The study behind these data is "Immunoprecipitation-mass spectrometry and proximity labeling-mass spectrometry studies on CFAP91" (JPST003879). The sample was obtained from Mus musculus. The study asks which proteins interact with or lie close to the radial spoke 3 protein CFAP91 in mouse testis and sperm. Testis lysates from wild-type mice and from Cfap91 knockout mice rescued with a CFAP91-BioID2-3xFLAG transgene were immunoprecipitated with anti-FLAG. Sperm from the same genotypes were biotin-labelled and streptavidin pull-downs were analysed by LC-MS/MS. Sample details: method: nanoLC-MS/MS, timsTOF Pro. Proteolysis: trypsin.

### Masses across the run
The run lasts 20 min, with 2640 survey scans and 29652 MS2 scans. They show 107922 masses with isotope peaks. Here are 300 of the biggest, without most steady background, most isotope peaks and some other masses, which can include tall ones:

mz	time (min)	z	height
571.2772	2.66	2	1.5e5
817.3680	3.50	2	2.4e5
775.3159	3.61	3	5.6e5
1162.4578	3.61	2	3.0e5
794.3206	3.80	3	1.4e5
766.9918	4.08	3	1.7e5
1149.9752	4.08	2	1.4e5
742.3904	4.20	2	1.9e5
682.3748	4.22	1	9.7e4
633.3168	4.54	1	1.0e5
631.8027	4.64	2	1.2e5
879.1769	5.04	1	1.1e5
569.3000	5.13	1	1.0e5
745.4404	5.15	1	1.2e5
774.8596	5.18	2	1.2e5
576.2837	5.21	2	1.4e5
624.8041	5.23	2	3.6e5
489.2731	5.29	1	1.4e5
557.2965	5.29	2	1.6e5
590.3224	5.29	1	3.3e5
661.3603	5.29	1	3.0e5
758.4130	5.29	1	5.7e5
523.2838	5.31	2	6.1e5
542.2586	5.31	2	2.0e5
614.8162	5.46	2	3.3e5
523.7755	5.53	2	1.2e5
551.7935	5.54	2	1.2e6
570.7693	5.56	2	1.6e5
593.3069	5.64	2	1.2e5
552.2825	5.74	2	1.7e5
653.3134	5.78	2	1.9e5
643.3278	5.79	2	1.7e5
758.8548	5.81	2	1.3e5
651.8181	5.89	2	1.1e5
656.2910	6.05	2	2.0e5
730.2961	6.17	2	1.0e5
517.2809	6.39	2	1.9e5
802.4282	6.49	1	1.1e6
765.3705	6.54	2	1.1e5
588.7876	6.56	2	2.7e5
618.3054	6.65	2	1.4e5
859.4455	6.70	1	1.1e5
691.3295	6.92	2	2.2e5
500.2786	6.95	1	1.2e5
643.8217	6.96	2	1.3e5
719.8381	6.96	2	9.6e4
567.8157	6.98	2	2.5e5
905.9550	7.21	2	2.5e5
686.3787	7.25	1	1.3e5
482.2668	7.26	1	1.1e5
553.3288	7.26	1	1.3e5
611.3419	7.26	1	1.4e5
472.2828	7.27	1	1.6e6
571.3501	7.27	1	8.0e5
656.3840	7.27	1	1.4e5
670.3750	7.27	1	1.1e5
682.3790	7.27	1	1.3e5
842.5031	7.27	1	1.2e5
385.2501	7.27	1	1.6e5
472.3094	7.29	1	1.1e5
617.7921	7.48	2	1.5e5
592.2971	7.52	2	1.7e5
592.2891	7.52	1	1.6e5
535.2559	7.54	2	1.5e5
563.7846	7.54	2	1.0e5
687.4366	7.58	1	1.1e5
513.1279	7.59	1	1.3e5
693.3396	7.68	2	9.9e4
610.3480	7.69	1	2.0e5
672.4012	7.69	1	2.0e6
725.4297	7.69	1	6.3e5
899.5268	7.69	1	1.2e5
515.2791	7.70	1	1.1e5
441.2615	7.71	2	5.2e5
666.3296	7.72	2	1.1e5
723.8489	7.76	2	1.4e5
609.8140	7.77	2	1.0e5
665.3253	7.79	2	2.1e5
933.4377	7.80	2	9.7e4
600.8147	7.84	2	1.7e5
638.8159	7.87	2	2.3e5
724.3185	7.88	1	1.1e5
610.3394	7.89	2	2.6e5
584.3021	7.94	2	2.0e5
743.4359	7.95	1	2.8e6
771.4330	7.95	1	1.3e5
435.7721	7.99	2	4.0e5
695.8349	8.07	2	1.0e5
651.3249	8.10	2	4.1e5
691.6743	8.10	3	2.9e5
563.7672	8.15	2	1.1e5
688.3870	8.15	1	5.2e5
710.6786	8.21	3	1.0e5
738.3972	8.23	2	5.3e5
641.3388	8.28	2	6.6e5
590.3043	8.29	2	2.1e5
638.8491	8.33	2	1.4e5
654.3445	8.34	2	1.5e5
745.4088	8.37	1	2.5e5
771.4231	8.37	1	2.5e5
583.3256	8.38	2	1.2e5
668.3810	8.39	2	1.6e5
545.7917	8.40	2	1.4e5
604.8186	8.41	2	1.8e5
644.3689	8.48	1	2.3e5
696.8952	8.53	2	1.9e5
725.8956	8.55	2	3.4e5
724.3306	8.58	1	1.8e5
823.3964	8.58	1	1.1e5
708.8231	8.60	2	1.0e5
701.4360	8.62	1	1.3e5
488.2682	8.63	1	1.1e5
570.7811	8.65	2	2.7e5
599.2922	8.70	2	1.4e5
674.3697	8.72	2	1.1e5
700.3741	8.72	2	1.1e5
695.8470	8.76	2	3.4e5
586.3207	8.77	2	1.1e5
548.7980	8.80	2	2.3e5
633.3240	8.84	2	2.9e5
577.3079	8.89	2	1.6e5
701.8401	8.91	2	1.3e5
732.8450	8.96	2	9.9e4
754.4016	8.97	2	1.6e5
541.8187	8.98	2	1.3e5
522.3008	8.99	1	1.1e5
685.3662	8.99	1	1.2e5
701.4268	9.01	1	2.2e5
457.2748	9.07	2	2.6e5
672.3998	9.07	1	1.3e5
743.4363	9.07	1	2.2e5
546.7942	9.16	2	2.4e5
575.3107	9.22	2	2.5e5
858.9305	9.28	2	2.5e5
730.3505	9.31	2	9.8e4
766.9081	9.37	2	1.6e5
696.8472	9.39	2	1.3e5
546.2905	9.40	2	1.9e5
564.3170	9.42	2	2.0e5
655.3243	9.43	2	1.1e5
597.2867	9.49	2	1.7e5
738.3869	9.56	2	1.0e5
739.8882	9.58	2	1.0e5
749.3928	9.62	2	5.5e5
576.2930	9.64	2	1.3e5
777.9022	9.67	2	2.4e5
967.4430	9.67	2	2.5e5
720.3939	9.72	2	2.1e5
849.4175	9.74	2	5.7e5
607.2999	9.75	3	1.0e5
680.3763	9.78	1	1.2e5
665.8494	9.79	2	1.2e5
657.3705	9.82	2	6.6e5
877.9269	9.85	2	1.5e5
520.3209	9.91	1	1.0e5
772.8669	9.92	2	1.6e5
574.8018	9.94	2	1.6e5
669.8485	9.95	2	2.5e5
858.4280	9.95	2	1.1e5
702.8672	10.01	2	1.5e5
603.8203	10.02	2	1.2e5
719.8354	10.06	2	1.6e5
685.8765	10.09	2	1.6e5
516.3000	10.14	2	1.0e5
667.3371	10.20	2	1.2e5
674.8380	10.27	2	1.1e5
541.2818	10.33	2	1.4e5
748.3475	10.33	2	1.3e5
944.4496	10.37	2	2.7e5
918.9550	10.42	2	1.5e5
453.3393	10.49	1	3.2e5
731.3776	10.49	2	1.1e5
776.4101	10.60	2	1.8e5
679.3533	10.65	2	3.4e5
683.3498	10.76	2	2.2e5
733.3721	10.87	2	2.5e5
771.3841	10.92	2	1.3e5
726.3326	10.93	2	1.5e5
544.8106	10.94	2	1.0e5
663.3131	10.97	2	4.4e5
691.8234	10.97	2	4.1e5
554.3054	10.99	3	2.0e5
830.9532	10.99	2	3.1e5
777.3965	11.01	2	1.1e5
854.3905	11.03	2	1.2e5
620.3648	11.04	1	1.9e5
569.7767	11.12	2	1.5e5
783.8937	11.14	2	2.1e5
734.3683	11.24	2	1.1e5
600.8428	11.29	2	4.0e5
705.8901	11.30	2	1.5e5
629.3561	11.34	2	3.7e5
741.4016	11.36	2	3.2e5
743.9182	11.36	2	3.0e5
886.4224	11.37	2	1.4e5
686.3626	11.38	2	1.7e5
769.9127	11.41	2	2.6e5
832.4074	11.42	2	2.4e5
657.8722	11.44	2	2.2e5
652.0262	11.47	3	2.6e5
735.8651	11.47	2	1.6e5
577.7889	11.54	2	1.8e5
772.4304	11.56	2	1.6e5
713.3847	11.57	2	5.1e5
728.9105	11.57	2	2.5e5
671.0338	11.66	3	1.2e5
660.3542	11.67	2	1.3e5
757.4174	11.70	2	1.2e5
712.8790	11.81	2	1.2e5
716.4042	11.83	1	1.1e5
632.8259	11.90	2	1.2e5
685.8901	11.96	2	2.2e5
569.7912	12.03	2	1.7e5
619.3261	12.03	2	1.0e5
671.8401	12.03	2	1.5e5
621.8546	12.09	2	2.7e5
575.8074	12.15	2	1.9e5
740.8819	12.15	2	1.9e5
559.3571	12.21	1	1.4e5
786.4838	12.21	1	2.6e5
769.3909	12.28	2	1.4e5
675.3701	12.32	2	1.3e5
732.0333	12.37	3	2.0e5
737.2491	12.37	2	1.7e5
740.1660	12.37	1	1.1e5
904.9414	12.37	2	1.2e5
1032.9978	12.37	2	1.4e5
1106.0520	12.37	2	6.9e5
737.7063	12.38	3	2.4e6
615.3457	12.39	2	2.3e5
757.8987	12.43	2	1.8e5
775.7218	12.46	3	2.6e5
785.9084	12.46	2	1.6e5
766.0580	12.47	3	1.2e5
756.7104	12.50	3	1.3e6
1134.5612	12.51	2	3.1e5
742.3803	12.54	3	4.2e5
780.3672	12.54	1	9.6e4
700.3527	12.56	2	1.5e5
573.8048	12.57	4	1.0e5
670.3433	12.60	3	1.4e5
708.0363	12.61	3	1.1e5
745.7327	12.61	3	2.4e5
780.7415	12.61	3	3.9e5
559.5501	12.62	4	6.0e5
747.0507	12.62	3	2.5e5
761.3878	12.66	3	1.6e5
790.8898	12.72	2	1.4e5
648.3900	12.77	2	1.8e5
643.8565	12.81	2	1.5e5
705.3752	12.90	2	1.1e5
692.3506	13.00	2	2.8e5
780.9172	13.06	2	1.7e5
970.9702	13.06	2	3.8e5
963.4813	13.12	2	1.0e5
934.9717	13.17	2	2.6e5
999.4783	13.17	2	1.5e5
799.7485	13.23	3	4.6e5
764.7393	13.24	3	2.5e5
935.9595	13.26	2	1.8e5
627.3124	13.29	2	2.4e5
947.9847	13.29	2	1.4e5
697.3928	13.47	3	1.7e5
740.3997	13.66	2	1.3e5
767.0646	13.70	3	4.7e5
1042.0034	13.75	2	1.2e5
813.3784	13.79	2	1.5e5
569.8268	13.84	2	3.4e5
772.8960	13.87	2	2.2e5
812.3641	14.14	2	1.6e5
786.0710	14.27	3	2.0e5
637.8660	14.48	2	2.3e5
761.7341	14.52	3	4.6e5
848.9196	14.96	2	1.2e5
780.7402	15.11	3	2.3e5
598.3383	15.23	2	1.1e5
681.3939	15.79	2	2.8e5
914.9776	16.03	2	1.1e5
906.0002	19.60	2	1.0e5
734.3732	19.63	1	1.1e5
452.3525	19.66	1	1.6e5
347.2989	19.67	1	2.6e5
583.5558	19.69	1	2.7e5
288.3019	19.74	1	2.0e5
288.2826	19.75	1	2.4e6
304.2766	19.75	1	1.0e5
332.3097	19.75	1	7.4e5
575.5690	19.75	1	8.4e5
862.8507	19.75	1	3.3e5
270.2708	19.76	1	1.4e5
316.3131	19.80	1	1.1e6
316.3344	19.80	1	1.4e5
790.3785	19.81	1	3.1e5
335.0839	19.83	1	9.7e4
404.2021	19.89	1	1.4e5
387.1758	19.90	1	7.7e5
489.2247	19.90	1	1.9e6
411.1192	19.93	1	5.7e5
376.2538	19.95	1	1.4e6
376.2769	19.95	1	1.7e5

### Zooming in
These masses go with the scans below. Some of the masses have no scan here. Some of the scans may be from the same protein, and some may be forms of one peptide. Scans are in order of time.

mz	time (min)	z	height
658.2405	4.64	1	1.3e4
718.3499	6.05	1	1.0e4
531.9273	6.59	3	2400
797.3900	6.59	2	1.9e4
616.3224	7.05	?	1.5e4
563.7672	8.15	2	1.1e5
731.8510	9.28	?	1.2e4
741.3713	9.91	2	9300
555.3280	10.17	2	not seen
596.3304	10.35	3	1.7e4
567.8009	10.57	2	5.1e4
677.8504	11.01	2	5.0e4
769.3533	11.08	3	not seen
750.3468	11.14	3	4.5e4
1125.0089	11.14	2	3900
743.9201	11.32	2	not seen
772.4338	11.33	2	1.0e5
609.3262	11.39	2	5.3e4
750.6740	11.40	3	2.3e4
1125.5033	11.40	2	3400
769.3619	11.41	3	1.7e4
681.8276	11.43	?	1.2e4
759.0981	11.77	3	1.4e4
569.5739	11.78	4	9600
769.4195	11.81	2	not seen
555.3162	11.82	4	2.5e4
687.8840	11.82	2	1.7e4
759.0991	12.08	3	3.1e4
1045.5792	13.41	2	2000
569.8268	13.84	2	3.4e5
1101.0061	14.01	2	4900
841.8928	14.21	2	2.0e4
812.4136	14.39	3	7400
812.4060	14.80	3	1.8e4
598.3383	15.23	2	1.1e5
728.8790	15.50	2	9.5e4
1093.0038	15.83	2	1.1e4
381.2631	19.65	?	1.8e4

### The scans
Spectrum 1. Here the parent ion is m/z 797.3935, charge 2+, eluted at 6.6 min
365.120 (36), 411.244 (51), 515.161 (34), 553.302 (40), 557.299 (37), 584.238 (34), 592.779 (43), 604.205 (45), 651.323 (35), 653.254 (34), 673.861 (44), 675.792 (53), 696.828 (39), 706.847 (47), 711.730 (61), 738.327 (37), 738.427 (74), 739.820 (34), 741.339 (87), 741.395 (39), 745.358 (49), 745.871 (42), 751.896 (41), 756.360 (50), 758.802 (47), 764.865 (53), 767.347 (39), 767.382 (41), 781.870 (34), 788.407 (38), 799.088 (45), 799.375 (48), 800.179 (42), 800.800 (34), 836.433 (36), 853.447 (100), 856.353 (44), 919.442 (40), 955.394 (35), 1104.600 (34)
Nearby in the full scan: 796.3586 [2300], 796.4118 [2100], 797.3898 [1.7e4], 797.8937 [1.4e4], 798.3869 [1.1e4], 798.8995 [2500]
Best match: SC[Carbamidomethyl]KDHLDVLDVHR
Confidence in the match: 90%
Other contenders: none in contention
Peak assignments: 411.244: y3 +VHR, 738.427: y6 +VLD, 853.447: y7 +D, 673.861: y11^2+, 741.339: b6, 856.353: b7 +D, 836.433: y7-NH3, 745.358: y12-NH3^2+

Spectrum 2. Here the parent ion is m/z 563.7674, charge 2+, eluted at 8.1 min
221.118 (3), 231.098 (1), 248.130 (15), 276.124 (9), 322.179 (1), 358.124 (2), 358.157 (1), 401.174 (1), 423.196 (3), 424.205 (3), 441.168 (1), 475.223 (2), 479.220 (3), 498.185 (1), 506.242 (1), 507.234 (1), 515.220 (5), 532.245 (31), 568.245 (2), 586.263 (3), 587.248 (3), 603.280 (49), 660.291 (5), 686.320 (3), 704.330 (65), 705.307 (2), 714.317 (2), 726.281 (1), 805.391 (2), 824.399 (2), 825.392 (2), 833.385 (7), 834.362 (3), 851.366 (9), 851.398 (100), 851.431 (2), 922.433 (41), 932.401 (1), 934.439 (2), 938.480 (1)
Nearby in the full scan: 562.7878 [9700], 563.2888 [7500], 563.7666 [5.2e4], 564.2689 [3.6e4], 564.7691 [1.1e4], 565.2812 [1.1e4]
Best match: [Carbamidomethyl]-FAFTAGGQDR
Confidence in the match: 90%
Other contenders: none in contention
Peak assignments: 475.223: y4, 532.245: y5 +G, 603.280: y6 +A, 704.330: y7 +T, 851.398: y8 +F, 922.433: y9 +A, 423.196: b3 +[Carbamidomethyl]-FAF, 401.174: y3-NH3, 515.220: y5-NH3, 586.263: y6-NH3, 686.320: y7-H2O, 833.385: y8-H2O, 834.362: y8-NH3, 506.242: b4-H2O

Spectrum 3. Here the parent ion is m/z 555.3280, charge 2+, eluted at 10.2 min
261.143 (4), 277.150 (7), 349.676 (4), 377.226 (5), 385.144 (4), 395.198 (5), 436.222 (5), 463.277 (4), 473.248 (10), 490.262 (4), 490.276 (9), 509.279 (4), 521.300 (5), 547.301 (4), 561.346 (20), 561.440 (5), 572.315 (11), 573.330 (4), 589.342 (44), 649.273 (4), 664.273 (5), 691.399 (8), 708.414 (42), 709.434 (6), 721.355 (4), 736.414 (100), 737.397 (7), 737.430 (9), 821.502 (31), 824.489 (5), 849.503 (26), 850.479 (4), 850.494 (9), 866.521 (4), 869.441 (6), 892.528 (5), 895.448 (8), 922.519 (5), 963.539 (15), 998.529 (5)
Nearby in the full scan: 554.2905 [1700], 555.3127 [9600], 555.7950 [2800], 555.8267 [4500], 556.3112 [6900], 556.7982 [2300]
Best match: [Carbamidomethyl]-RYLVFINK
Confidence in the match: 60%
Other contenders: none in contention
Peak assignments: 521.300: y4, 490.276: b3 +[Carbamidomethyl]-RYL, 589.342: b4 +V, 736.414: b5 +F, 849.503: b6 +I, 963.539: b7 +N, 473.248: b3-NH3, 572.315: b4-NH3, 561.346: a4, 708.414: a5, 821.502: a6

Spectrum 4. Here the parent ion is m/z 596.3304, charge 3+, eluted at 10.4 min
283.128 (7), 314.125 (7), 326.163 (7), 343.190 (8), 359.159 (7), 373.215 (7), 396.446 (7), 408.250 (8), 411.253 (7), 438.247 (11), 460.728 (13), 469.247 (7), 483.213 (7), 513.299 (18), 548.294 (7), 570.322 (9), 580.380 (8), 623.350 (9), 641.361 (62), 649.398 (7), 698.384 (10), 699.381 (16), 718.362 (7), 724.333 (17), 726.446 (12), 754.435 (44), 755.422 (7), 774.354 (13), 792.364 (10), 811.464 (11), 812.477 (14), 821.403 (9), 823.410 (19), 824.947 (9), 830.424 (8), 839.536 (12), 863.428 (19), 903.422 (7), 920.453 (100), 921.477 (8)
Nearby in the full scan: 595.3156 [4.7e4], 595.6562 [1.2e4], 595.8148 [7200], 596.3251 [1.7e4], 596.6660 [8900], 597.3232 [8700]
Best match: DKVGLQILPVDGNPH[Carbamidomethyl]K
Confidence in the match: 35%
Other contenders: none in contention
Peak assignments: 438.247: y3 +PH[Carbamidomethyl]K, 724.333: y6 +DGN, 823.410: y7 +V, 920.453: y8 +P, 460.728: y8^2+, 343.190: b3 +DKV, 513.299: b5 +GL, 641.361: b6 +Q, 754.435: b7 +I, 903.422: y8-NH3, 326.163: b3-NH3, 623.350: b6-H2O, 726.446: a7, 483.213: int PVDGN

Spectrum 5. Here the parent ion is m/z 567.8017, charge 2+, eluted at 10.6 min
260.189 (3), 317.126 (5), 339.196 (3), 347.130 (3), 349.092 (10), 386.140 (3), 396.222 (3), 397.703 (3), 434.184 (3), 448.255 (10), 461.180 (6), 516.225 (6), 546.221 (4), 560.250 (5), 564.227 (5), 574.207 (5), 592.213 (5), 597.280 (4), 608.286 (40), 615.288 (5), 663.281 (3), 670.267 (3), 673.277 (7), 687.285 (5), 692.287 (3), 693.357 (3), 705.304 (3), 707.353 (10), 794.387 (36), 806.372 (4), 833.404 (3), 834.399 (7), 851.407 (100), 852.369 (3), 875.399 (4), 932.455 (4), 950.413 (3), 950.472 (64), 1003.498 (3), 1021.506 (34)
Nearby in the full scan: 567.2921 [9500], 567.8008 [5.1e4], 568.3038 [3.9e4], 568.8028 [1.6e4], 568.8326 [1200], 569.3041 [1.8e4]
Best match: IAVGSVC[Carbamidomethyl]GMIK
Confidence in the match: 99%
Other contenders: none in contention
Peak assignments: 448.255: y4, 608.286: y5 +C[Carbamidomethyl], 707.353: y6 +V, 794.387: y7 +S, 397.703: y7^2+, 851.407: y8 +G, 950.472: y9 +V, 1021.506: y10 +A, 875.399: b9, 833.404: y8-H2O, 932.455: y9-H2O, 1003.498: y10-H2O, 317.126: int VC[Carbamidomethyl]G

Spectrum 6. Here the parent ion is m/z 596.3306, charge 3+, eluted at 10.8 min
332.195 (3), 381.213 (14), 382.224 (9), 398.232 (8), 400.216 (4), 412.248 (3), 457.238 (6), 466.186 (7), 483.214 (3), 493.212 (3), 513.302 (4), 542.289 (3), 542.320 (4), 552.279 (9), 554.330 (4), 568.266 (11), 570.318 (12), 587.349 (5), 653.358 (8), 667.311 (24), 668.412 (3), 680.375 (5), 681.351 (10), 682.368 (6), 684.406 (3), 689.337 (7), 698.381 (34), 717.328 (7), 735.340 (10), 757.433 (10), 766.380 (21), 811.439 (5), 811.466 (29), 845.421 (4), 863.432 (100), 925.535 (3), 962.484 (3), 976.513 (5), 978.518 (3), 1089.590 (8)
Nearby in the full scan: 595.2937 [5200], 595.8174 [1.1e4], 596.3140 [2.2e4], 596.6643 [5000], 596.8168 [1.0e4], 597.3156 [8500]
Best match: [Carbamidomethyl]-DKVGLQILPVDGNPHK
Confidence in the match: 70%
Other contenders: none in contention
Peak assignments: 552.279: y5, 667.311: y6 +D, 766.380: y7 +V, 863.432: y8 +P, 976.513: y9 +L, 1089.590: y10 +I, 400.216: b3 +[Carbamidomethyl]-DKV, 457.238: b4 +G, 570.318: b5 +L, 698.381: b6 +Q, 811.466: b7 +I, 845.421: y8-H2O, 680.375: b6-H2O, 681.351: b6-NH3, 483.214: int PVDGN

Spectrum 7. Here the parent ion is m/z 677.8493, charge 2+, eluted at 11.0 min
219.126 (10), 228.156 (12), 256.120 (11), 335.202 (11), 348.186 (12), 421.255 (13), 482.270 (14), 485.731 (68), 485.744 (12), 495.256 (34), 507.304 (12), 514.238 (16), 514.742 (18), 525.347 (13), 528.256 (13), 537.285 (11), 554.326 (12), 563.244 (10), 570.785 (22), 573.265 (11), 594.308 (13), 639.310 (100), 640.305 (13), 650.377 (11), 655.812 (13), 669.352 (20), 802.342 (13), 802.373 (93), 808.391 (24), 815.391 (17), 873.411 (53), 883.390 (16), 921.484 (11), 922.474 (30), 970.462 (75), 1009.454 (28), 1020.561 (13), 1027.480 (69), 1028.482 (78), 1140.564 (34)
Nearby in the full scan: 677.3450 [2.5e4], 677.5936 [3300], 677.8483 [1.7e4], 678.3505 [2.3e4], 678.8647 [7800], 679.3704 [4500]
Best match: TLLGPAYGSPIEH
Confidence in the match: 99%
Other contenders: none in contention
Peak assignments: 495.256: y4, 639.310: y6 +GS, 802.373: y7 +Y, 873.411: y8 +A, 970.462: y9 +P, 485.731: y9^2+, 1027.480: y10 +G, 514.238: y10^2+, 1140.564: y11 +L, 570.785: y11^2+, 1009.454: y10-H2O, 573.265: int PAYGSP, 514.742: y10^2+ 13C, 1028.482: y10 13C

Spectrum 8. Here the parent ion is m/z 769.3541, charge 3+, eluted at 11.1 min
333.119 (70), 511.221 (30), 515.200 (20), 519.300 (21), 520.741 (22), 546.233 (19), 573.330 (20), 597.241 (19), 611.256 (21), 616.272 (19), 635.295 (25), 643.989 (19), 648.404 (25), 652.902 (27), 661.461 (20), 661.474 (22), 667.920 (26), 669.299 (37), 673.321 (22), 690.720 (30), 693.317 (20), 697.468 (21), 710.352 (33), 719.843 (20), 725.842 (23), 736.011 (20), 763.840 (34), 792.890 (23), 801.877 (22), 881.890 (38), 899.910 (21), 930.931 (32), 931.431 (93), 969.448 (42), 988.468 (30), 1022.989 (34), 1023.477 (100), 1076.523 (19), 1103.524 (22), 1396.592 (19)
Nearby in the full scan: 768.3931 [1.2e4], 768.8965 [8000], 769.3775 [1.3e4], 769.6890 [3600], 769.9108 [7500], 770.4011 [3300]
Best match: TC[Carbamidomethyl]AIVC[Carbamidomethyl]H[Carbamidomethyl]PNGVAGMALSYDGR
Confidence in the match: 35%
Other contenders: none in contention
Peak assignments: 710.352: y6, 969.448: y9 +GMA, 520.741: y10^2+ +A, 930.931: y17^2+, 1022.989: y19^2+ +AI, 333.119: b3 +TC[Carbamidomethyl]A, 669.299: b12^2+, 693.317: y6-NH3

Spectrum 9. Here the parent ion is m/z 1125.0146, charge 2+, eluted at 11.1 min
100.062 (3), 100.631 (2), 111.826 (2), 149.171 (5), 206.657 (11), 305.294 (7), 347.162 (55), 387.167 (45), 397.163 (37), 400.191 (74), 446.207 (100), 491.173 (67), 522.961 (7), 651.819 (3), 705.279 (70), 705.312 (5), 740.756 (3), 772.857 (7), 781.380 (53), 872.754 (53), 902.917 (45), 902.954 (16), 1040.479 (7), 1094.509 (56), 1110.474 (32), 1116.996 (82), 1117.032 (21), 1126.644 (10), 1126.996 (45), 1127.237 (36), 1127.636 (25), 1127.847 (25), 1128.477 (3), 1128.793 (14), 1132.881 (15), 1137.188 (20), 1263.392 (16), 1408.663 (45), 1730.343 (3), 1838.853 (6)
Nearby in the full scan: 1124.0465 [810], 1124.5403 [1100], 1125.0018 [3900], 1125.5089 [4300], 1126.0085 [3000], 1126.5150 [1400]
Best match: TC[Carbamidomethyl]AIVC[Carbamidomethyl]HPNGVAGMALSYDGR
Confidence in the match: 90%
Other contenders: none in contention
Peak assignments: 347.162: y3 +DGR, 781.380: y7, 1040.479: y10 +AGM, 772.857: y15^2+, 446.207: b4, 705.312: b6 +VC[Carbamidomethyl], 1110.474: b10, 397.163: int VC[Carbamidomethyl]H

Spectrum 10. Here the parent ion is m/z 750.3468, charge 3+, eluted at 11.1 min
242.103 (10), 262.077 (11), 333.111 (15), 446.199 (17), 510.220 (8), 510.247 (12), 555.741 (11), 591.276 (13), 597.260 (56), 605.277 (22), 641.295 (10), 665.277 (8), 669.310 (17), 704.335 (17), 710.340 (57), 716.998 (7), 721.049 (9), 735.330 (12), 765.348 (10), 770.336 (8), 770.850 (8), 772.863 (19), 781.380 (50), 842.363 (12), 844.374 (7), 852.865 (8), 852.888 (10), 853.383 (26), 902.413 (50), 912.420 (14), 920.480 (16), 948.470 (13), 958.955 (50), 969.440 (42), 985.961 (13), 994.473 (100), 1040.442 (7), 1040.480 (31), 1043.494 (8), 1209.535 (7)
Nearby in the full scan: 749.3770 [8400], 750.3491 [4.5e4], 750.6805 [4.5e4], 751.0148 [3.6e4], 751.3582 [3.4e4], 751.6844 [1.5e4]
The same neutral mass as scan 9, at another charge and at about the same time. Shared peaks include scan 9's y7, y10 and y15^2+.
Best match: TC[Carbamidomethyl]AIVC[Carbamidomethyl]HPNGVAGMALSYDGR
Confidence in the match: 99%
Other contenders: none in contention
Peak assignments: 597.260: y5, 710.340: y6 +L, 781.380: y7 +A, 912.420: y8 +M, 969.440: y9 +G, 1040.480: y10 +A, 704.335: y14^2+, 772.863: y15^2+ +H, 902.413: y17^2+ +VC[Carbamidomethyl], 958.955: y18^2+ +I, 994.473: y19^2+ +A, 842.363: b7, 555.741: b10^2+ +PNG, 1209.535: b11 +V, 605.277: b11^2+, 669.310: b13^2+ +AG, 770.336: b15^2+ +MA, 844.374: y16-NH3^2+, 985.961: y19-NH3^2+, 510.247: int IVC[Carbamidomethyl]H

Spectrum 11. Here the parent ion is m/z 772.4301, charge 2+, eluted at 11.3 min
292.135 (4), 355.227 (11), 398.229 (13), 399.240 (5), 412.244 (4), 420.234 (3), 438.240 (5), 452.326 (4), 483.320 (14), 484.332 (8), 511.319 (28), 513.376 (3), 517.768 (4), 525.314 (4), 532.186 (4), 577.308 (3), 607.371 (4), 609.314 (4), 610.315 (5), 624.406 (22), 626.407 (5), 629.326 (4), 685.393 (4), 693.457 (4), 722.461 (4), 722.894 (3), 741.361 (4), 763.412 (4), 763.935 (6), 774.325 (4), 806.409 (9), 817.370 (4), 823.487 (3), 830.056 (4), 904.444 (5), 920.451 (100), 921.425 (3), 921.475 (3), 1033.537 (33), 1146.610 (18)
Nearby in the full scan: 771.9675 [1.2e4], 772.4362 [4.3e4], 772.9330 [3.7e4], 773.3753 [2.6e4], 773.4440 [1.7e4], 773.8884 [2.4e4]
Best match: VGLQILPVDGNPH[Carbamidomethyl]K
Confidence in the match: 40%
Other contenders: none in contention
Peak assignments: 438.240: y3 +PH[Carbamidomethyl]K, 609.314: y5 +GN, 920.451: y8 +PVD, 1033.537: y9 +L, 1146.610: y10 +I, 722.894: y13^2+ +GLQ, 398.229: b4, 511.319: b5 +I, 624.406: b6 +L, 420.234: y3-H2O, 629.326: y11-NH3^2+, 685.393: y12-H2O^2+, 607.371: b6-NH3, 763.412: precursor-H2O^2+

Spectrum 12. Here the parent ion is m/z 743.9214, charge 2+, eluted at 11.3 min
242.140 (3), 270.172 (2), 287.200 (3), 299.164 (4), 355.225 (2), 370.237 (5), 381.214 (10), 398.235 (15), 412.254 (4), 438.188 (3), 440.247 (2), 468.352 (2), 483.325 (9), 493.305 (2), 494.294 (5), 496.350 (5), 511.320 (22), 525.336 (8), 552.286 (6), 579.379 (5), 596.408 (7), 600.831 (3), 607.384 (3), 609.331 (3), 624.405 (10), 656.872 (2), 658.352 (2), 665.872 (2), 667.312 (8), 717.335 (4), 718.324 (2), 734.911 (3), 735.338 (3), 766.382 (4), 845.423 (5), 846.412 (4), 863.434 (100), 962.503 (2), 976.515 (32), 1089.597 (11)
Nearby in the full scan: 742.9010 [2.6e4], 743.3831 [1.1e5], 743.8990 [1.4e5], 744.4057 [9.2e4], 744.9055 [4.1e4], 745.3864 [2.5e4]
Best match: VGLQILPVDGNPHK
Confidence in the match: 99%
Other contenders: none in contention
Peak assignments: 552.286: y5, 667.312: y6 +D, 766.382: y7 +V, 863.434: y8 +P, 976.515: y9 +L, 1089.597: y10 +I, 609.331: y11^2+ +Q, 665.872: y12^2+ +L, 398.235: b4, 511.320: b5 +I, 624.405: b6 +L, 845.423: y8-H2O, 846.412: y8-NH3, 656.872: y12-H2O^2+, 381.214: b4-NH3, 493.305: b5-H2O, 494.294: b5-NH3, 607.384: b6-NH3, 483.325: a5, 596.408: a6, 734.911: precursor-H2O^2+, 412.254: int GLQI

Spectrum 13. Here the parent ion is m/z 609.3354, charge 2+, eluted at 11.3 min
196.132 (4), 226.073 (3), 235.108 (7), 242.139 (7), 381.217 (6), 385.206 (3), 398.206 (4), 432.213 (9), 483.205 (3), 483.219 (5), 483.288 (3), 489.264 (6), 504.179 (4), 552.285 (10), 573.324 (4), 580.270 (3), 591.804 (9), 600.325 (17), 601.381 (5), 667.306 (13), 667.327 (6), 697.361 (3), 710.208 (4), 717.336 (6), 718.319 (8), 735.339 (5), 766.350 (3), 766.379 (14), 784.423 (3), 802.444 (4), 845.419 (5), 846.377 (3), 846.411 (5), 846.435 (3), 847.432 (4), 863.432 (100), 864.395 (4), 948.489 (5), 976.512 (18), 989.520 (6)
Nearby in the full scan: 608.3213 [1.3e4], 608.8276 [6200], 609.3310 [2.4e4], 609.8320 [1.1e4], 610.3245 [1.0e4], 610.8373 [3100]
Relative to scan 12, the neutral mass is about 269.17 Da lighter. The peaks in common include scan 12's y5, y6, y7, y8 and y9.
Best match: QILPVDGNPHK
Confidence in the match: 99%
Other contenders: none in contention
Peak assignments: 381.217: y3 +PHK, 552.285: y5 +GN, 667.306: y6 +D, 766.379: y7 +V, 863.432: y8 +P, 432.213: y8^2+, 976.512: y9 +L, 845.419: y8-H2O, 846.411: y8-NH3, 600.325: precursor-H2O^2+, 483.219: int PVDGN, 580.270: int PVDGNP

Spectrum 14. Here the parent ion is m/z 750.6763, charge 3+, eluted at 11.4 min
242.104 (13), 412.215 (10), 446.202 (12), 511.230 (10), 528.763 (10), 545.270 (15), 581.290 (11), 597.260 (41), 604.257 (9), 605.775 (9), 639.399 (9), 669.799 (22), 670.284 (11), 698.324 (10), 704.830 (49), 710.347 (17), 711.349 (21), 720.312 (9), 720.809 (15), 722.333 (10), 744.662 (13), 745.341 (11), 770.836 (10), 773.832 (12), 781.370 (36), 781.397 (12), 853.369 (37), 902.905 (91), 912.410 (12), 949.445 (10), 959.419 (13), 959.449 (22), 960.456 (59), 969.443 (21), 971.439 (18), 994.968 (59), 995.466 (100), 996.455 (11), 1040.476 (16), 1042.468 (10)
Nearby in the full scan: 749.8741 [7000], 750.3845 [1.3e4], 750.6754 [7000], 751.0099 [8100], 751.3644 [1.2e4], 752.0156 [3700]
Relative to scan 10, the neutral mass is about 0.99 Da heavier. Recurring here: scan 10's y5, y6, y7, y8, y9 and y10. Shifted by that mass, divided by the ion's charge: scan 10's b11^2+ to 605.775, b13^2+ to 669.799, b15^2+ to 770.836, y14^2+ to 704.830, y17^2+ to 902.905.
Best match: TC[Carbamidomethyl]AIVC[Carbamidomethyl]HPN[Deamidated]GVAGMALSYDGR
Confidence in the match: 90%
Other contenders: none in contention
Peak assignments: 597.260: y5, 710.347: y6 +L, 781.397: y7 +A, 912.410: y8 +M, 969.443: y9 +G, 1040.476: y10 +A, 704.830: y14^2+, 853.369: y16^2+ +C[Carbamidomethyl]H, 902.905: y17^2+ +V, 959.449: y18^2+ +I, 994.968: y19^2+ +A, 446.202: b4, 545.270: b5 +V, 605.775: b11^2+, 669.799: b13^2+ +AG, 770.836: b15^2+ +MA, 744.662: precursor-H2O^3+, 995.466: y19^2+ 13C

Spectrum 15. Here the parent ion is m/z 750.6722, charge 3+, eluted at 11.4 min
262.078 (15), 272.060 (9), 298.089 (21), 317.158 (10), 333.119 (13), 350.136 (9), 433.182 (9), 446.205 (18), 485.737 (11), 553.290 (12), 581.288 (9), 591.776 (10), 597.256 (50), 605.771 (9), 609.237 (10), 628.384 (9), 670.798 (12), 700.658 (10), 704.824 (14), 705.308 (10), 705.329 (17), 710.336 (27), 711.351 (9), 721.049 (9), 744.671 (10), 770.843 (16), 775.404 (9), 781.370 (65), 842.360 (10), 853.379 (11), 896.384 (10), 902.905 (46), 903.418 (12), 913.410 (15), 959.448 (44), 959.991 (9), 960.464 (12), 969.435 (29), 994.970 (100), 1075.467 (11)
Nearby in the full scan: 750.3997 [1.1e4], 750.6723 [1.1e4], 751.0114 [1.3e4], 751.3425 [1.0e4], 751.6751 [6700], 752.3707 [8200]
Same precursor as scan 14 and at about the same time. Recurring here: scan 14's y5, y6, y9, y14^2+, y16^2+, y17^2+, y18^2+ and y19^2+.
Best match: TC[Carbamidomethyl]AIVC[Carbamidomethyl]HPN[Deamidated]GVAGMALSYDGR
Confidence in the match: 90%
Other contenders: none in contention
Peak assignments: 597.256: y5, 710.336: y6 +L, 781.370: y7 +A, 969.435: y9 +GM, 704.824: y14^2+, 853.379: y16^2+ +C[Carbamidomethyl]H, 902.905: y17^2+ +V, 959.448: y18^2+ +I, 994.970: y19^2+ +A, 333.119: b3 +TC[Carbamidomethyl]A, 446.205: b4 +I, 705.308: b6 +VC[Carbamidomethyl], 842.360: b7 +H, 605.771: b11^2+, 770.843: b15^2+, 744.671: precursor-H2O^3+, 705.329: y14^2+ 13C

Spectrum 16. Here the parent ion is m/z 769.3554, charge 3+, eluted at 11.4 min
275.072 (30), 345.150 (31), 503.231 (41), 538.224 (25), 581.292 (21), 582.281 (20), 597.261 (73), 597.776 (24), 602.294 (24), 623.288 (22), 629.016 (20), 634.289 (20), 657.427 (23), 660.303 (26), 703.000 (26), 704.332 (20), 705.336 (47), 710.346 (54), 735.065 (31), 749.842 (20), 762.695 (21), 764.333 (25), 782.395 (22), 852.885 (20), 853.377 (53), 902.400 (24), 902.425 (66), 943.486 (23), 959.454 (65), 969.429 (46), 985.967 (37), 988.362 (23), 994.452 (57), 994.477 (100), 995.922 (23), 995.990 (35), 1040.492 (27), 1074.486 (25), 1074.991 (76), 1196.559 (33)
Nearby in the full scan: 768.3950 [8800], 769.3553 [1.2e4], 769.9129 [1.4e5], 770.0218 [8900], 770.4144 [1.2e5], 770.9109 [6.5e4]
Against scan 10, this peptide measures about 57.03 Da heavier. Recurring here: that scan's y5, y6, y9, y10, y14^2+, y17^2+ and y19^2+.
Best match: [Carbamidomethyl]-TC[Carbamidomethyl]AIVC[Carbamidomethyl]HPNGVAGMALSYDGR
Confidence in the match: 85%
Other contenders: none in contention
Peak assignments: 597.261: y5, 710.346: y6 +L, 969.429: y9 +GMA, 1040.492: y10 +A, 1196.559: y12 +GV, 704.332: y14^2+ +PN, 852.885: y16^2+ +C[Carbamidomethyl]H, 902.425: y17^2+ +V, 994.477: y19^2+ +AI, 1074.486: y20^2+ +C[Carbamidomethyl], 503.231: b4, 602.294: b5 +V, 985.967: y19-NH3^2+, 660.303: b12-H2O^2+

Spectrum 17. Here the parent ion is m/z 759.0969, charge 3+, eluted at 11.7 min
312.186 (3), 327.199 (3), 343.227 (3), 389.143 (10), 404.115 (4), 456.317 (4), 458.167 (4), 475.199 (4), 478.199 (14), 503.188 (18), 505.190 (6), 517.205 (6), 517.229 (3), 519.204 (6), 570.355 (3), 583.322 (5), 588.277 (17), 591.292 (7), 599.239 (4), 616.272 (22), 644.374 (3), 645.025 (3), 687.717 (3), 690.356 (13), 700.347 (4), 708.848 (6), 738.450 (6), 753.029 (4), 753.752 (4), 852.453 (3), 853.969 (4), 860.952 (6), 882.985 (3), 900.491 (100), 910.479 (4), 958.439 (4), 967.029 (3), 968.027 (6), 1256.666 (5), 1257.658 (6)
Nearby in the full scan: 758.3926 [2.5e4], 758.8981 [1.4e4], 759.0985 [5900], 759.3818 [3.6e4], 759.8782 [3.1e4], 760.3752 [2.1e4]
Best match: [Carbamidomethyl]-KTLLGPAYGSPIEHAQVLPVK
Confidence in the match: 20%
Other contenders: KTLLGPAYGSPIEH[Carbamidomethyl]AQVLPVK 10%; K[Carbamidomethyl]TLLGPAYGSPIEHAQVLPVK 5%
Peak assignments under the best match: 456.317: y4, 570.355: b5, 738.450: b7 +PA, 860.952: b16^2+, 910.479: b17^2+ +V, 967.029: b18^2+ +L

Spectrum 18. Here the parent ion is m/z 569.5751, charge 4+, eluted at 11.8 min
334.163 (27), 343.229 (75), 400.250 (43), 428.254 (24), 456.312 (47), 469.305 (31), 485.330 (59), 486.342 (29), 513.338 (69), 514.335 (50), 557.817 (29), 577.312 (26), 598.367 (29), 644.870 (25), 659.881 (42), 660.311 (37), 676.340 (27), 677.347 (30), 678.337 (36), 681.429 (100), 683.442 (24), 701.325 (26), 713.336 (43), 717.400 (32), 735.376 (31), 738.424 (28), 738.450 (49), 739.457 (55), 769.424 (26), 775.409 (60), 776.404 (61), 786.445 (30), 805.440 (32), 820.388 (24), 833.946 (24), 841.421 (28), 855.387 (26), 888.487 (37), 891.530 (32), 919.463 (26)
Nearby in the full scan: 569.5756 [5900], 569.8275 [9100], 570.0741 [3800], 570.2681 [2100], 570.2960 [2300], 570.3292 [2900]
Best match: [Carbamidomethyl]-KTLLGPAYGSPIEHAQVLPVK
Confidence in the match: 30%
Other contenders: none in contention
Peak assignments: 343.229: y3 +PVK, 456.312: y4 +L, 683.442: y6 +QV, 891.530: y8 +HA, 769.424: y14^2+, 400.250: b3 +[Carbamidomethyl]-KTL, 513.338: b4 +L, 738.450: b7 +GPA, 676.340: int PIEHAQ

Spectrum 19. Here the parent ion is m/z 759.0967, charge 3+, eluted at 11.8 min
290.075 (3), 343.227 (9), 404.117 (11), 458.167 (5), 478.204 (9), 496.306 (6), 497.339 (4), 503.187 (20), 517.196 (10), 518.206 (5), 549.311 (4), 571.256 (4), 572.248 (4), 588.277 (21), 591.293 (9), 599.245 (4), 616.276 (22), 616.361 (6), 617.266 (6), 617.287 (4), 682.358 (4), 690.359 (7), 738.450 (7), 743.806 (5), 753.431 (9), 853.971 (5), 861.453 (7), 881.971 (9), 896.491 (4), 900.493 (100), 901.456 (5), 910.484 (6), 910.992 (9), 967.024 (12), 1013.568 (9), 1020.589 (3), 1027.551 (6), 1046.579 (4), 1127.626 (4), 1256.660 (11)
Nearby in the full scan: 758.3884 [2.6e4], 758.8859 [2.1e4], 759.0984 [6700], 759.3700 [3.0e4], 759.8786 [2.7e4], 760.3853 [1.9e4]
Best match: unknown

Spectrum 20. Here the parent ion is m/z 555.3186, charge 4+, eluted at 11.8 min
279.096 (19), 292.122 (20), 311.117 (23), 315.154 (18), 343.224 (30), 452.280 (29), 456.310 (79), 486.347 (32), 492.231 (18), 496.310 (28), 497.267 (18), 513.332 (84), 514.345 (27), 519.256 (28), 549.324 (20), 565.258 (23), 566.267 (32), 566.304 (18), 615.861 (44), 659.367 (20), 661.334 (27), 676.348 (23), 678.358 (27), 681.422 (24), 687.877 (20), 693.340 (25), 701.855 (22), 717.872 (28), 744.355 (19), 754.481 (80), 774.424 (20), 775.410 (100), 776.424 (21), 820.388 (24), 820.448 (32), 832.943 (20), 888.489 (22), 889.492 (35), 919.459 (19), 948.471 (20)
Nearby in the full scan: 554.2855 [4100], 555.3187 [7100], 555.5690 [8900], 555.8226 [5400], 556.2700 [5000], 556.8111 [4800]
Best match: KTLLGPAYGSPIEHAQVLPVK
Confidence in the match: 90%
Other contenders: none in contention
Peak assignments: 754.481: y7, 615.861: y11^2+, 659.367: y12^2+ +S, 687.877: y13^2+ +G, 343.224: b3 +KTL, 456.310: b4 +L, 513.332: b5 +G, 681.422: b7 +PA, 496.310: b5-NH3

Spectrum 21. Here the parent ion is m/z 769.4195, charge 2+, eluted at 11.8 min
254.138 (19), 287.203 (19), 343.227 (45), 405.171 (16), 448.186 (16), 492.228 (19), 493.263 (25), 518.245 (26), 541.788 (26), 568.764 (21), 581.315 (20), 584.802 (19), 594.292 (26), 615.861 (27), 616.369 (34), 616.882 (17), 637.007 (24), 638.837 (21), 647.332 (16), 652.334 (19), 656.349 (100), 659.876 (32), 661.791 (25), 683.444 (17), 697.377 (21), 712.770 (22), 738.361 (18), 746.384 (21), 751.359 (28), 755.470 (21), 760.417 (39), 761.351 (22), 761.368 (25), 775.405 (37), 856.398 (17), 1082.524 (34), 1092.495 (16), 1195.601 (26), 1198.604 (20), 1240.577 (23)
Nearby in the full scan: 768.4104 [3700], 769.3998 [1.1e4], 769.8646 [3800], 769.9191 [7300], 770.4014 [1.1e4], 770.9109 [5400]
Best match: YGSPIEHAQVLPVK
Confidence in the match: 70%
Other contenders: none in contention
Peak assignments: 343.227: y3 +PVK, 683.444: y6 +QVL, 615.861: y11^2+, 405.171: b4, 492.228: b9^2+, 1082.524: b10 +V, 1195.601: b11 +L, 760.417: precursor-H2O^2+

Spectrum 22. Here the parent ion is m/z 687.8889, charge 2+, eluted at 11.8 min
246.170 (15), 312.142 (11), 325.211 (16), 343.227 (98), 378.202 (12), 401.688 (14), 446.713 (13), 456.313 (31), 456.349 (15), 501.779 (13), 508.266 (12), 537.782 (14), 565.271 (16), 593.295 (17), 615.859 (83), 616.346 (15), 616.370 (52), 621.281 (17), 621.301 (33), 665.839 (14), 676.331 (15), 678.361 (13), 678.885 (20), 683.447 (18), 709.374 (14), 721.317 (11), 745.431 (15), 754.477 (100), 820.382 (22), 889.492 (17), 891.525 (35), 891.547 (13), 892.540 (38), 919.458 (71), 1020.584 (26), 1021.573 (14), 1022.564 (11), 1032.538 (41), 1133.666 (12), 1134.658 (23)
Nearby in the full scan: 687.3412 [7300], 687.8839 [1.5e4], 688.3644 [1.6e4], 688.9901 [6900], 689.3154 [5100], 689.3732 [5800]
Best match: GSPIEHAQVLPVK
Confidence in the match: 99%
Other contenders: none in contention
Peak assignments: 343.227: y3 +PVK, 456.313: y4 +L, 683.447: y6 +QV, 754.477: y7 +A, 891.547: y8 +H, 1020.584: y9 +E, 1133.666: y10 +I, 615.859: y11^2+ +P, 621.301: b6, 820.382: b8 +AQ, 919.458: b9 +V, 1032.538: b10 +L, 501.779: y9-H2O^2+, 401.688: b8-H2O^2+, 508.266: b10-NH3^2+, 678.885: precursor-H2O^2+

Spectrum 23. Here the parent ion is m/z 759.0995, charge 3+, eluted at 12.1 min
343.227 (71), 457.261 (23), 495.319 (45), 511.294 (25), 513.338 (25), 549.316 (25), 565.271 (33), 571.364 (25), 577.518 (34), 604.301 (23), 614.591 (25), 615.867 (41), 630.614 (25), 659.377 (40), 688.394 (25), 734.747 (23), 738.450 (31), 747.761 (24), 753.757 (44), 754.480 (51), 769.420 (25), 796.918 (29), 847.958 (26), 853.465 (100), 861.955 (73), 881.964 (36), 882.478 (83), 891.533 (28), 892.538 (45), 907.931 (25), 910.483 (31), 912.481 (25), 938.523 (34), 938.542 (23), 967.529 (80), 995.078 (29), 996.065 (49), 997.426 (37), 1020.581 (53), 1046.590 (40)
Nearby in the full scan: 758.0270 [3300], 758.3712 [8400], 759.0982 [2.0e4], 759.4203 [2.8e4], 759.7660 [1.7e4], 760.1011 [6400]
Best match: [Carbamidomethyl]-KTLLGPAYGSPIEHAQVLPVK
Confidence in the match: 45%
Other contenders: K[Carbamidomethyl]TLLGPAYGSPIEHAQVLPVK 15%
Peak assignments under the best match: 343.227: y3 +PVK, 754.480: y7, 891.533: y8 +H, 1020.581: y9 +E, 615.867: y11^2+ +PI, 659.377: y12^2+ +S, 769.420: y14^2+ +YG, 853.465: y16^2+ +PA, 881.964: y17^2+ +G, 938.523: y18^2+ +L, 995.078: y19^2+ +L, 513.338: b4, 738.450: b7 +GPA, 796.918: b15^2+, 910.483: b17^2+ +QV, 495.319: b4-H2O

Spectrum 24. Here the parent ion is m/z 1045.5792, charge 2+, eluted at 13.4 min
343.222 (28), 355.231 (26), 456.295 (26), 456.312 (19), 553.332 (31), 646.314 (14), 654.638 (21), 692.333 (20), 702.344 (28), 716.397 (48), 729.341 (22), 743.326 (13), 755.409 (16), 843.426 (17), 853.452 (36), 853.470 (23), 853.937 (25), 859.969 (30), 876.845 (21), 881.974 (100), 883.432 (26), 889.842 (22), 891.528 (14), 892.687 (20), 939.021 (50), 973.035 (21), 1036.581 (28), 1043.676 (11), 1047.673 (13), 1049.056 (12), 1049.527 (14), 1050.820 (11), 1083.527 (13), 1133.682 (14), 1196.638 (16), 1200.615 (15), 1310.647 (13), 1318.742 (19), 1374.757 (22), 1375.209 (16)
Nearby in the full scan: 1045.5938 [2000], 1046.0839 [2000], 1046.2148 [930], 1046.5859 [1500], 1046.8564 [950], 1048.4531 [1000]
Relative to scan 22, this peptide measures about 715.38 Da heavier. Recurring here: scan 22's y4, y8 and y10.
Best match: TLLGPAYGSPIEHAQVLPVK
Confidence in the match: 90%
Other contenders: none in contention
Peak assignments: 456.312: y4, 891.528: y8, 1133.682: y10 +IE, 1374.757: y13 +GSP, 853.470: y16^2+ +PAY, 881.974: y17^2+ +G, 553.332: b6, 716.397: b7 +Y, 755.409: b8-H2O, 1036.581: precursor-H2O^2+

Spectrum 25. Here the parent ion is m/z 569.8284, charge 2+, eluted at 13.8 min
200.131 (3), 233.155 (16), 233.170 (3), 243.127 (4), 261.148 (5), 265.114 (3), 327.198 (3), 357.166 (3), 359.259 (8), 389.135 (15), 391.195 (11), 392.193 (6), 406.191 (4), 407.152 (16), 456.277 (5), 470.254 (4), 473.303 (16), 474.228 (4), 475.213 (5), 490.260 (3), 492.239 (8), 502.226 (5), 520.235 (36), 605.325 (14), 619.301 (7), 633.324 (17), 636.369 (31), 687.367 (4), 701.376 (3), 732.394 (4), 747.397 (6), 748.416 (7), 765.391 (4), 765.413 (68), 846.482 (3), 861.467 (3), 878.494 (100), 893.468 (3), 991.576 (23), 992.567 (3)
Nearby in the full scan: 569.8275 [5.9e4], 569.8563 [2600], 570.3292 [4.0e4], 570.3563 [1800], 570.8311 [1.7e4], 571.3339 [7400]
Best match: FLIEYNLVK
Confidence in the match: 99%
Other contenders: none in contention
Peak assignments: 359.259: y3 +LVK, 473.303: y4 +N, 636.369: y5 +Y, 765.413: y6 +E, 878.494: y7 +I, 991.576: y8 +L, 893.468: b7, 456.277: y4-NH3, 747.397: y6-H2O, 861.467: y7-NH3, 327.198: int NLV, 391.195: int YNL, 407.152: int EYN, 490.260: int YNLV, 520.235: int IEYN

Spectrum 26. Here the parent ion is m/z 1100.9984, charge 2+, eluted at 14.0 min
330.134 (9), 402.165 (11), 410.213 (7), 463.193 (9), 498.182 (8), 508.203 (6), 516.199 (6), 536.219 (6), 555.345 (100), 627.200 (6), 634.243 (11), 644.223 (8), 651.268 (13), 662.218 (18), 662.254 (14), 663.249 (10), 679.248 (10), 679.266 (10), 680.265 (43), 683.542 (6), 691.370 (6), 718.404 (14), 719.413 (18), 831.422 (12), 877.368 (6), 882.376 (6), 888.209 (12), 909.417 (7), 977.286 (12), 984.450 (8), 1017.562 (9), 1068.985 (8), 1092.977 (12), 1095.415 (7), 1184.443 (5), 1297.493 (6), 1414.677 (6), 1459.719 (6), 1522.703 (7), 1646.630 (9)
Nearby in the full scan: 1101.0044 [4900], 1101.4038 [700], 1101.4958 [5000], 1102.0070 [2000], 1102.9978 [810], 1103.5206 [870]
Best match: TDQGNYPTC[Carbamidomethyl]M[Oxidation]IWYPPLTK
Confidence in the match: 90%
Other contenders: none in contention
Peak assignments: 555.345: y5, 718.404: y6 +Y, 1017.562: y8 +IW, 1522.703: y12, 402.165: b4, 516.199: b5 +N, 679.266: b6 +Y, 877.368: b8 +PT, 1184.443: b10 +C[Carbamidomethyl]M[Oxidation], 1297.493: b11 +I, 1646.630: b13 +WY, 984.450: y16-NH3^2+, 498.182: b5-H2O, 662.254: b6-NH3, 651.268: a6

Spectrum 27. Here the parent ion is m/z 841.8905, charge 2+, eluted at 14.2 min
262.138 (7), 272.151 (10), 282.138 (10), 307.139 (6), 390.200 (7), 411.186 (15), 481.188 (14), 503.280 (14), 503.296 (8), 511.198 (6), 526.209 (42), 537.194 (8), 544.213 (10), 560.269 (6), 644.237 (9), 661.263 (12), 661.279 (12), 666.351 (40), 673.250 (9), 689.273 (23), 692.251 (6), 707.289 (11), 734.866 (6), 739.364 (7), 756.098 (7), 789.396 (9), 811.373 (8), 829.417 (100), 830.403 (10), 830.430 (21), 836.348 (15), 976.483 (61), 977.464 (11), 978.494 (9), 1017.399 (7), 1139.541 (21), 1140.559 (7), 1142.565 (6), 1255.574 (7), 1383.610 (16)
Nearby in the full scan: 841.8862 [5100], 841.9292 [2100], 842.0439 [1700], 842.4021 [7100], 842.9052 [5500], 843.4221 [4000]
Best match: E[Carbamidomethyl]LEDYFYYSQIR
Confidence in the match: 40%
Other contenders: [Carbamidomethyl]-ELEDYFYYSQIR 15%
Peak assignments under the best match: 503.296: y4, 666.351: y5 +Y, 829.417: y6 +Y, 976.483: y7 +F, 1139.541: y8 +Y, 1383.610: y10 +ED, 544.213: b4, 707.289: b5 +Y, 1017.399: b7 +FY, 282.138: b2-H2O, 411.186: b3-H2O, 526.209: b4-H2O, 689.273: b5-H2O, 836.348: b6-H2O

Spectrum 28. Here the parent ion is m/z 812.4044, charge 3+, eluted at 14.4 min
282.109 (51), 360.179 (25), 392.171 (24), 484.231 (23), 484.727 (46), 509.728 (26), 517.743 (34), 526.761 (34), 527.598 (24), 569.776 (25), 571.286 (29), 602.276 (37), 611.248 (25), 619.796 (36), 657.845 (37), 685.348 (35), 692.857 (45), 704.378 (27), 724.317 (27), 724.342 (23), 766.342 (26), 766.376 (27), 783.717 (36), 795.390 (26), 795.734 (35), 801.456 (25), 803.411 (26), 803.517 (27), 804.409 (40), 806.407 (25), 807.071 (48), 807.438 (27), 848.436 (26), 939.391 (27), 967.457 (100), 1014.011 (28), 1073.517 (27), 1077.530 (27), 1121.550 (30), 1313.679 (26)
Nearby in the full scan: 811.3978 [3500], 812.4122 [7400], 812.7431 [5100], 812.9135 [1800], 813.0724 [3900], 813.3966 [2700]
Best match: [Carbamidomethyl]-SHQNSIQSLLFGVHLDSNEPR
Confidence in the match: 15%
Other contenders: SH[Carbamidomethyl]QNSIQSLLFGVHLDSNEPR 10%
Peak assignments under the best match: 967.457: y8, 484.231: y8^2+, 1077.530: y19^2+, 611.248: b5, 724.342: b6 +I, 526.761: b9^2+ +QSL, 685.348: b12^2+ +LFG, 803.411: b14^2+ +VH, 392.171: b3-H2O, 1073.517: b19-H2O^2+, 806.407: precursor-H2O^3+

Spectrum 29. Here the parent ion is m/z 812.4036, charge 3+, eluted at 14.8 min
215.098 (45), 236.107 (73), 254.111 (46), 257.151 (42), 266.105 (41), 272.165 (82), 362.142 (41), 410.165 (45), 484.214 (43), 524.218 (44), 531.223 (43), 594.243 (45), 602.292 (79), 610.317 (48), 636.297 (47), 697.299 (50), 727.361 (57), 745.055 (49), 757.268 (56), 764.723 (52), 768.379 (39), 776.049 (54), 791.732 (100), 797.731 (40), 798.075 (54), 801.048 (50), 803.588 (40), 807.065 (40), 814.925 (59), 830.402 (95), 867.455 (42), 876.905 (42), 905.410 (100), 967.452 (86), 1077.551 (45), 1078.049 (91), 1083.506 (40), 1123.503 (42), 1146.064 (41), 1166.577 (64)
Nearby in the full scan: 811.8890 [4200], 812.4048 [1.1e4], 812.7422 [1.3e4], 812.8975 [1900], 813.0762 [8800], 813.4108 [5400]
Best match: [Carbamidomethyl]-SHQNSIQSLLFGVHLDSNEPR
Confidence in the match: 20%
Other contenders: SH[Carbamidomethyl]QNSIQSLLFGVHLDSNEPR 15%
Peak assignments under the best match: 602.292: y5, 830.402: y7 +LD, 967.452: y8 +H, 1077.551: y19^2+, 1146.064: y20^2+ +H, 524.218: b4, 1078.049: y19^2+ 13C

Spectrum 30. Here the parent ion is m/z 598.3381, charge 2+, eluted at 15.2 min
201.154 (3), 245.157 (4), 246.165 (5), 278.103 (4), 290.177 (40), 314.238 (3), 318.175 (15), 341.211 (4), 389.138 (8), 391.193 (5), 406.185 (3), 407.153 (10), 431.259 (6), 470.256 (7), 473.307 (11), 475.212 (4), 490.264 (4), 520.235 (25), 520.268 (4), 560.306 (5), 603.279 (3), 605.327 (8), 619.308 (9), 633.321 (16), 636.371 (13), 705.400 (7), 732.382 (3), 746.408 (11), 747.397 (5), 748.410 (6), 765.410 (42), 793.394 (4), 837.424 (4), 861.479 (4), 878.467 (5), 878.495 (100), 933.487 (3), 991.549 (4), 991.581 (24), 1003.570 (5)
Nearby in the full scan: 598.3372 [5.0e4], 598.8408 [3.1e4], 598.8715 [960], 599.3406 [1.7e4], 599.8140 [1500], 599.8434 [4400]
Relative to scan 25, this peptide measures about 57.02 Da heavier. Recurring here: that scan's y4, y5, y6, y7 and y8.
Best match: [Carbamidomethyl]-FLIEYNLVK
Confidence in the match: 85%
Other contenders: none in contention
Peak assignments: 473.307: y4, 636.371: y5 +Y, 765.410: y6 +E, 878.495: y7 +I, 991.581: y8 +L, 560.306: b4, 747.397: y6-H2O, 391.193: int YNL, 407.153: int EYN, 490.264: int YNLV, 520.235: int IEYN

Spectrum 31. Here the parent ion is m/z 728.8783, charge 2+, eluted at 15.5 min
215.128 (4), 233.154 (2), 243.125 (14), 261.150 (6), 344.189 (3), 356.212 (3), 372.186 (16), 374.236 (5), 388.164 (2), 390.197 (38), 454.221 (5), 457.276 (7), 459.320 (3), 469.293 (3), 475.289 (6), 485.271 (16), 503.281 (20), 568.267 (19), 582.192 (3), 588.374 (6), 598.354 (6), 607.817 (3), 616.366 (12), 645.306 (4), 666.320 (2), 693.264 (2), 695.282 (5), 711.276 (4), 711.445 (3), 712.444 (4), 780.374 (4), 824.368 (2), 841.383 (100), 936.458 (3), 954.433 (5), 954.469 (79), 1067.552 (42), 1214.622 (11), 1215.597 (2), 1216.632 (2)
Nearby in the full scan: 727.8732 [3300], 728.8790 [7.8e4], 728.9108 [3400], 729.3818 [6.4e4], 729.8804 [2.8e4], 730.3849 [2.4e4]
Best match: ELFLLIC[Carbamidomethyl]NSGYK
Confidence in the match: 99%
Other contenders: none in contention
Peak assignments: 454.221: y4, 568.267: y5 +N, 841.383: y7 +IC[Carbamidomethyl], 954.469: y8 +L, 1067.552: y9 +L, 1214.622: y10 +F, 607.817: y10^2+, 390.197: b3 +ELF, 503.281: b4 +L, 616.366: b5 +L, 711.276: y6-NH3, 824.368: y7-NH3, 936.458: y8-H2O, 372.186: b3-H2O, 485.271: b4-H2O, 598.354: b5-H2O, 711.445: b6-H2O, 475.289: a4, 588.374: a5, 388.164: int IC[Carbamidomethyl]N

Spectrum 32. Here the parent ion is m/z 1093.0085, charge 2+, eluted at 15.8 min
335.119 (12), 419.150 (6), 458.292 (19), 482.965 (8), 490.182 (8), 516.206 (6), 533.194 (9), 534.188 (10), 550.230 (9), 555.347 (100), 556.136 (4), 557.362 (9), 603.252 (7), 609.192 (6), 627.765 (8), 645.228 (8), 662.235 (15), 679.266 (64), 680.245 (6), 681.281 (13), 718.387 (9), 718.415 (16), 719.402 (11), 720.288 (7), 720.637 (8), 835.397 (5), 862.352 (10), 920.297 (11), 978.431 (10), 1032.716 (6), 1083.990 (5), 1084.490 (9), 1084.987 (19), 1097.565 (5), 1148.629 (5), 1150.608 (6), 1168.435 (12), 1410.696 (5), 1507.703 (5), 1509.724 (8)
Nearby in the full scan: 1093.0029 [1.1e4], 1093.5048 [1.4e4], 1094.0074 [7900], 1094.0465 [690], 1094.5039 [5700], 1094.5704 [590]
Relative to scan 26, this peptide measures about 15.98 Da lighter. Shared peaks include that scan's b5, b6, y5 and y6.
Best match: TDQGNYPTC[Carbamidomethyl]MIWYPPLTK
Confidence in the match: 90%
Other contenders: none in contention
Peak assignments: 458.292: y4, 555.347: y5 +P, 718.415: y6 +Y, 1148.629: y9 +MIW, 835.397: y13^2+, 516.206: b5, 679.266: b6 +Y, 1168.435: b10, 662.235: b6-NH3, 1083.990: precursor-H2O^2+, 1084.490: precursor-NH3^2+, 1084.987: precursor-NH3^2+ 13C

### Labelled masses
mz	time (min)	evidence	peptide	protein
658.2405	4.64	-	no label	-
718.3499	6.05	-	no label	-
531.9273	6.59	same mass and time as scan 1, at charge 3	SC[Carbamidomethyl]KDHLDVLDVHR	Cfap251
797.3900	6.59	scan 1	SC[Carbamidomethyl]KDHLDVLDVHR	Cfap251
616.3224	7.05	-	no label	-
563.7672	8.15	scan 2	[Carbamidomethyl]-FAFTAGGQDR	Cfap251
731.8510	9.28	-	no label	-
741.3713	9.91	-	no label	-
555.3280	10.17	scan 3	[Carbamidomethyl]-RYLVFINK (uncertain)	Cfap251, if the peptide is right
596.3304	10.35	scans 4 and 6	[Carbamidomethyl]-DKVGLQILPVDGNPHK (uncertain)	Cfap251, if the peptide is right
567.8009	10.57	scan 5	IAVGSVC[Carbamidomethyl]GMIK	Cfap251
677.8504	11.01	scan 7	TLLGPAYGSPIEH	Cfap251
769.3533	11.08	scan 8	TC[Carbamidomethyl]AIVC[Carbamidomethyl]H[Carbamidomethyl]PNGVAGMALSYDGR (only a guess)	Cfap251, if the peptide is right
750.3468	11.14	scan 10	TC[Carbamidomethyl]AIVC[Carbamidomethyl]HPNGVAGMALSYDGR	Cfap251
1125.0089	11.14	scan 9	TC[Carbamidomethyl]AIVC[Carbamidomethyl]HPNGVAGMALSYDGR	Cfap251
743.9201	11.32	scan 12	VGLQILPVDGNPHK	Cfap251
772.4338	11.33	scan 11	VGLQILPVDGNPH[Carbamidomethyl]K (only a guess)	Cfap251, if the peptide is right
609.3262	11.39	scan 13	QILPVDGNPHK	Cfap251
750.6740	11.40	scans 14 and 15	TC[Carbamidomethyl]AIVC[Carbamidomethyl]HPN[Deamidated]GVAGMALSYDGR	Cfap251
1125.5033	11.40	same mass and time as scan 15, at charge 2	TC[Carbamidomethyl]AIVC[Carbamidomethyl]HPN[Deamidated]GVAGMALSYDGR	Cfap251
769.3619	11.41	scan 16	[Carbamidomethyl]-TC[Carbamidomethyl]AIVC[Carbamidomethyl]HPNGVAGMALSYDGR	Cfap251
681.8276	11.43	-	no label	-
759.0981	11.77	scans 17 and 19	[Carbamidomethyl]-KTLLGPAYGSPIEHAQVLPVK (only a guess)	Cfap251, if the peptide is right
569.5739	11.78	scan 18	[Carbamidomethyl]-KTLLGPAYGSPIEHAQVLPVK (only a guess)	Cfap251, if the peptide is right
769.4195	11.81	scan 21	YGSPIEHAQVLPVK (uncertain)	Cfap251, if the peptide is right
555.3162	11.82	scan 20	KTLLGPAYGSPIEHAQVLPVK	Cfap251
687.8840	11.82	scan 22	GSPIEHAQVLPVK	Cfap251
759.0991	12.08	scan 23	[Carbamidomethyl]-KTLLGPAYGSPIEHAQVLPVK (only a guess)	Cfap251, if the peptide is right
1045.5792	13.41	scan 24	TLLGPAYGSPIEHAQVLPVK	Cfap251
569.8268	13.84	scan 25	FLIEYNLVK	Cfap251
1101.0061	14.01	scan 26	TDQGNYPTC[Carbamidomethyl]M[Oxidation]IWYPPLTK	Cfap251
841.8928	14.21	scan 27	E[Carbamidomethyl]LEDYFYYSQIR (only a guess)	Cfap251, if the peptide is right
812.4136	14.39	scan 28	[Carbamidomethyl]-SHQNSIQSLLFGVHLDSNEPR (only a guess)	Cfap251, if the peptide is right
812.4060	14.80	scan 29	[Carbamidomethyl]-SHQNSIQSLLFGVHLDSNEPR (only a guess)	Cfap251, if the peptide is right
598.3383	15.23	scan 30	[Carbamidomethyl]-FLIEYNLVK	Cfap251
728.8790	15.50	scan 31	ELFLLIC[Carbamidomethyl]NSGYK	Cfap251
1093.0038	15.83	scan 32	TDQGNYPTC[Carbamidomethyl]MIWYPPLTK	Cfap251
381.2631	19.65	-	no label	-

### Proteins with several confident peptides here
- Scans 1, 2, 5, 7, 9, 10, 12, 13, 14, 15, 16, 20, 22, 24, 25, 26, 30, 31 and 32: 13 peptides of Cilia- and flagella-associated protein 251 (Cfap251, E9Q743). These scans cover residues 771-781, 918-969, 982-1002 and 1020-1064 of its 1299 residues. Scans 3, 4, 6, 8, 11, 17, 18, 21, 23, 27, 28 and 29 may belong here too.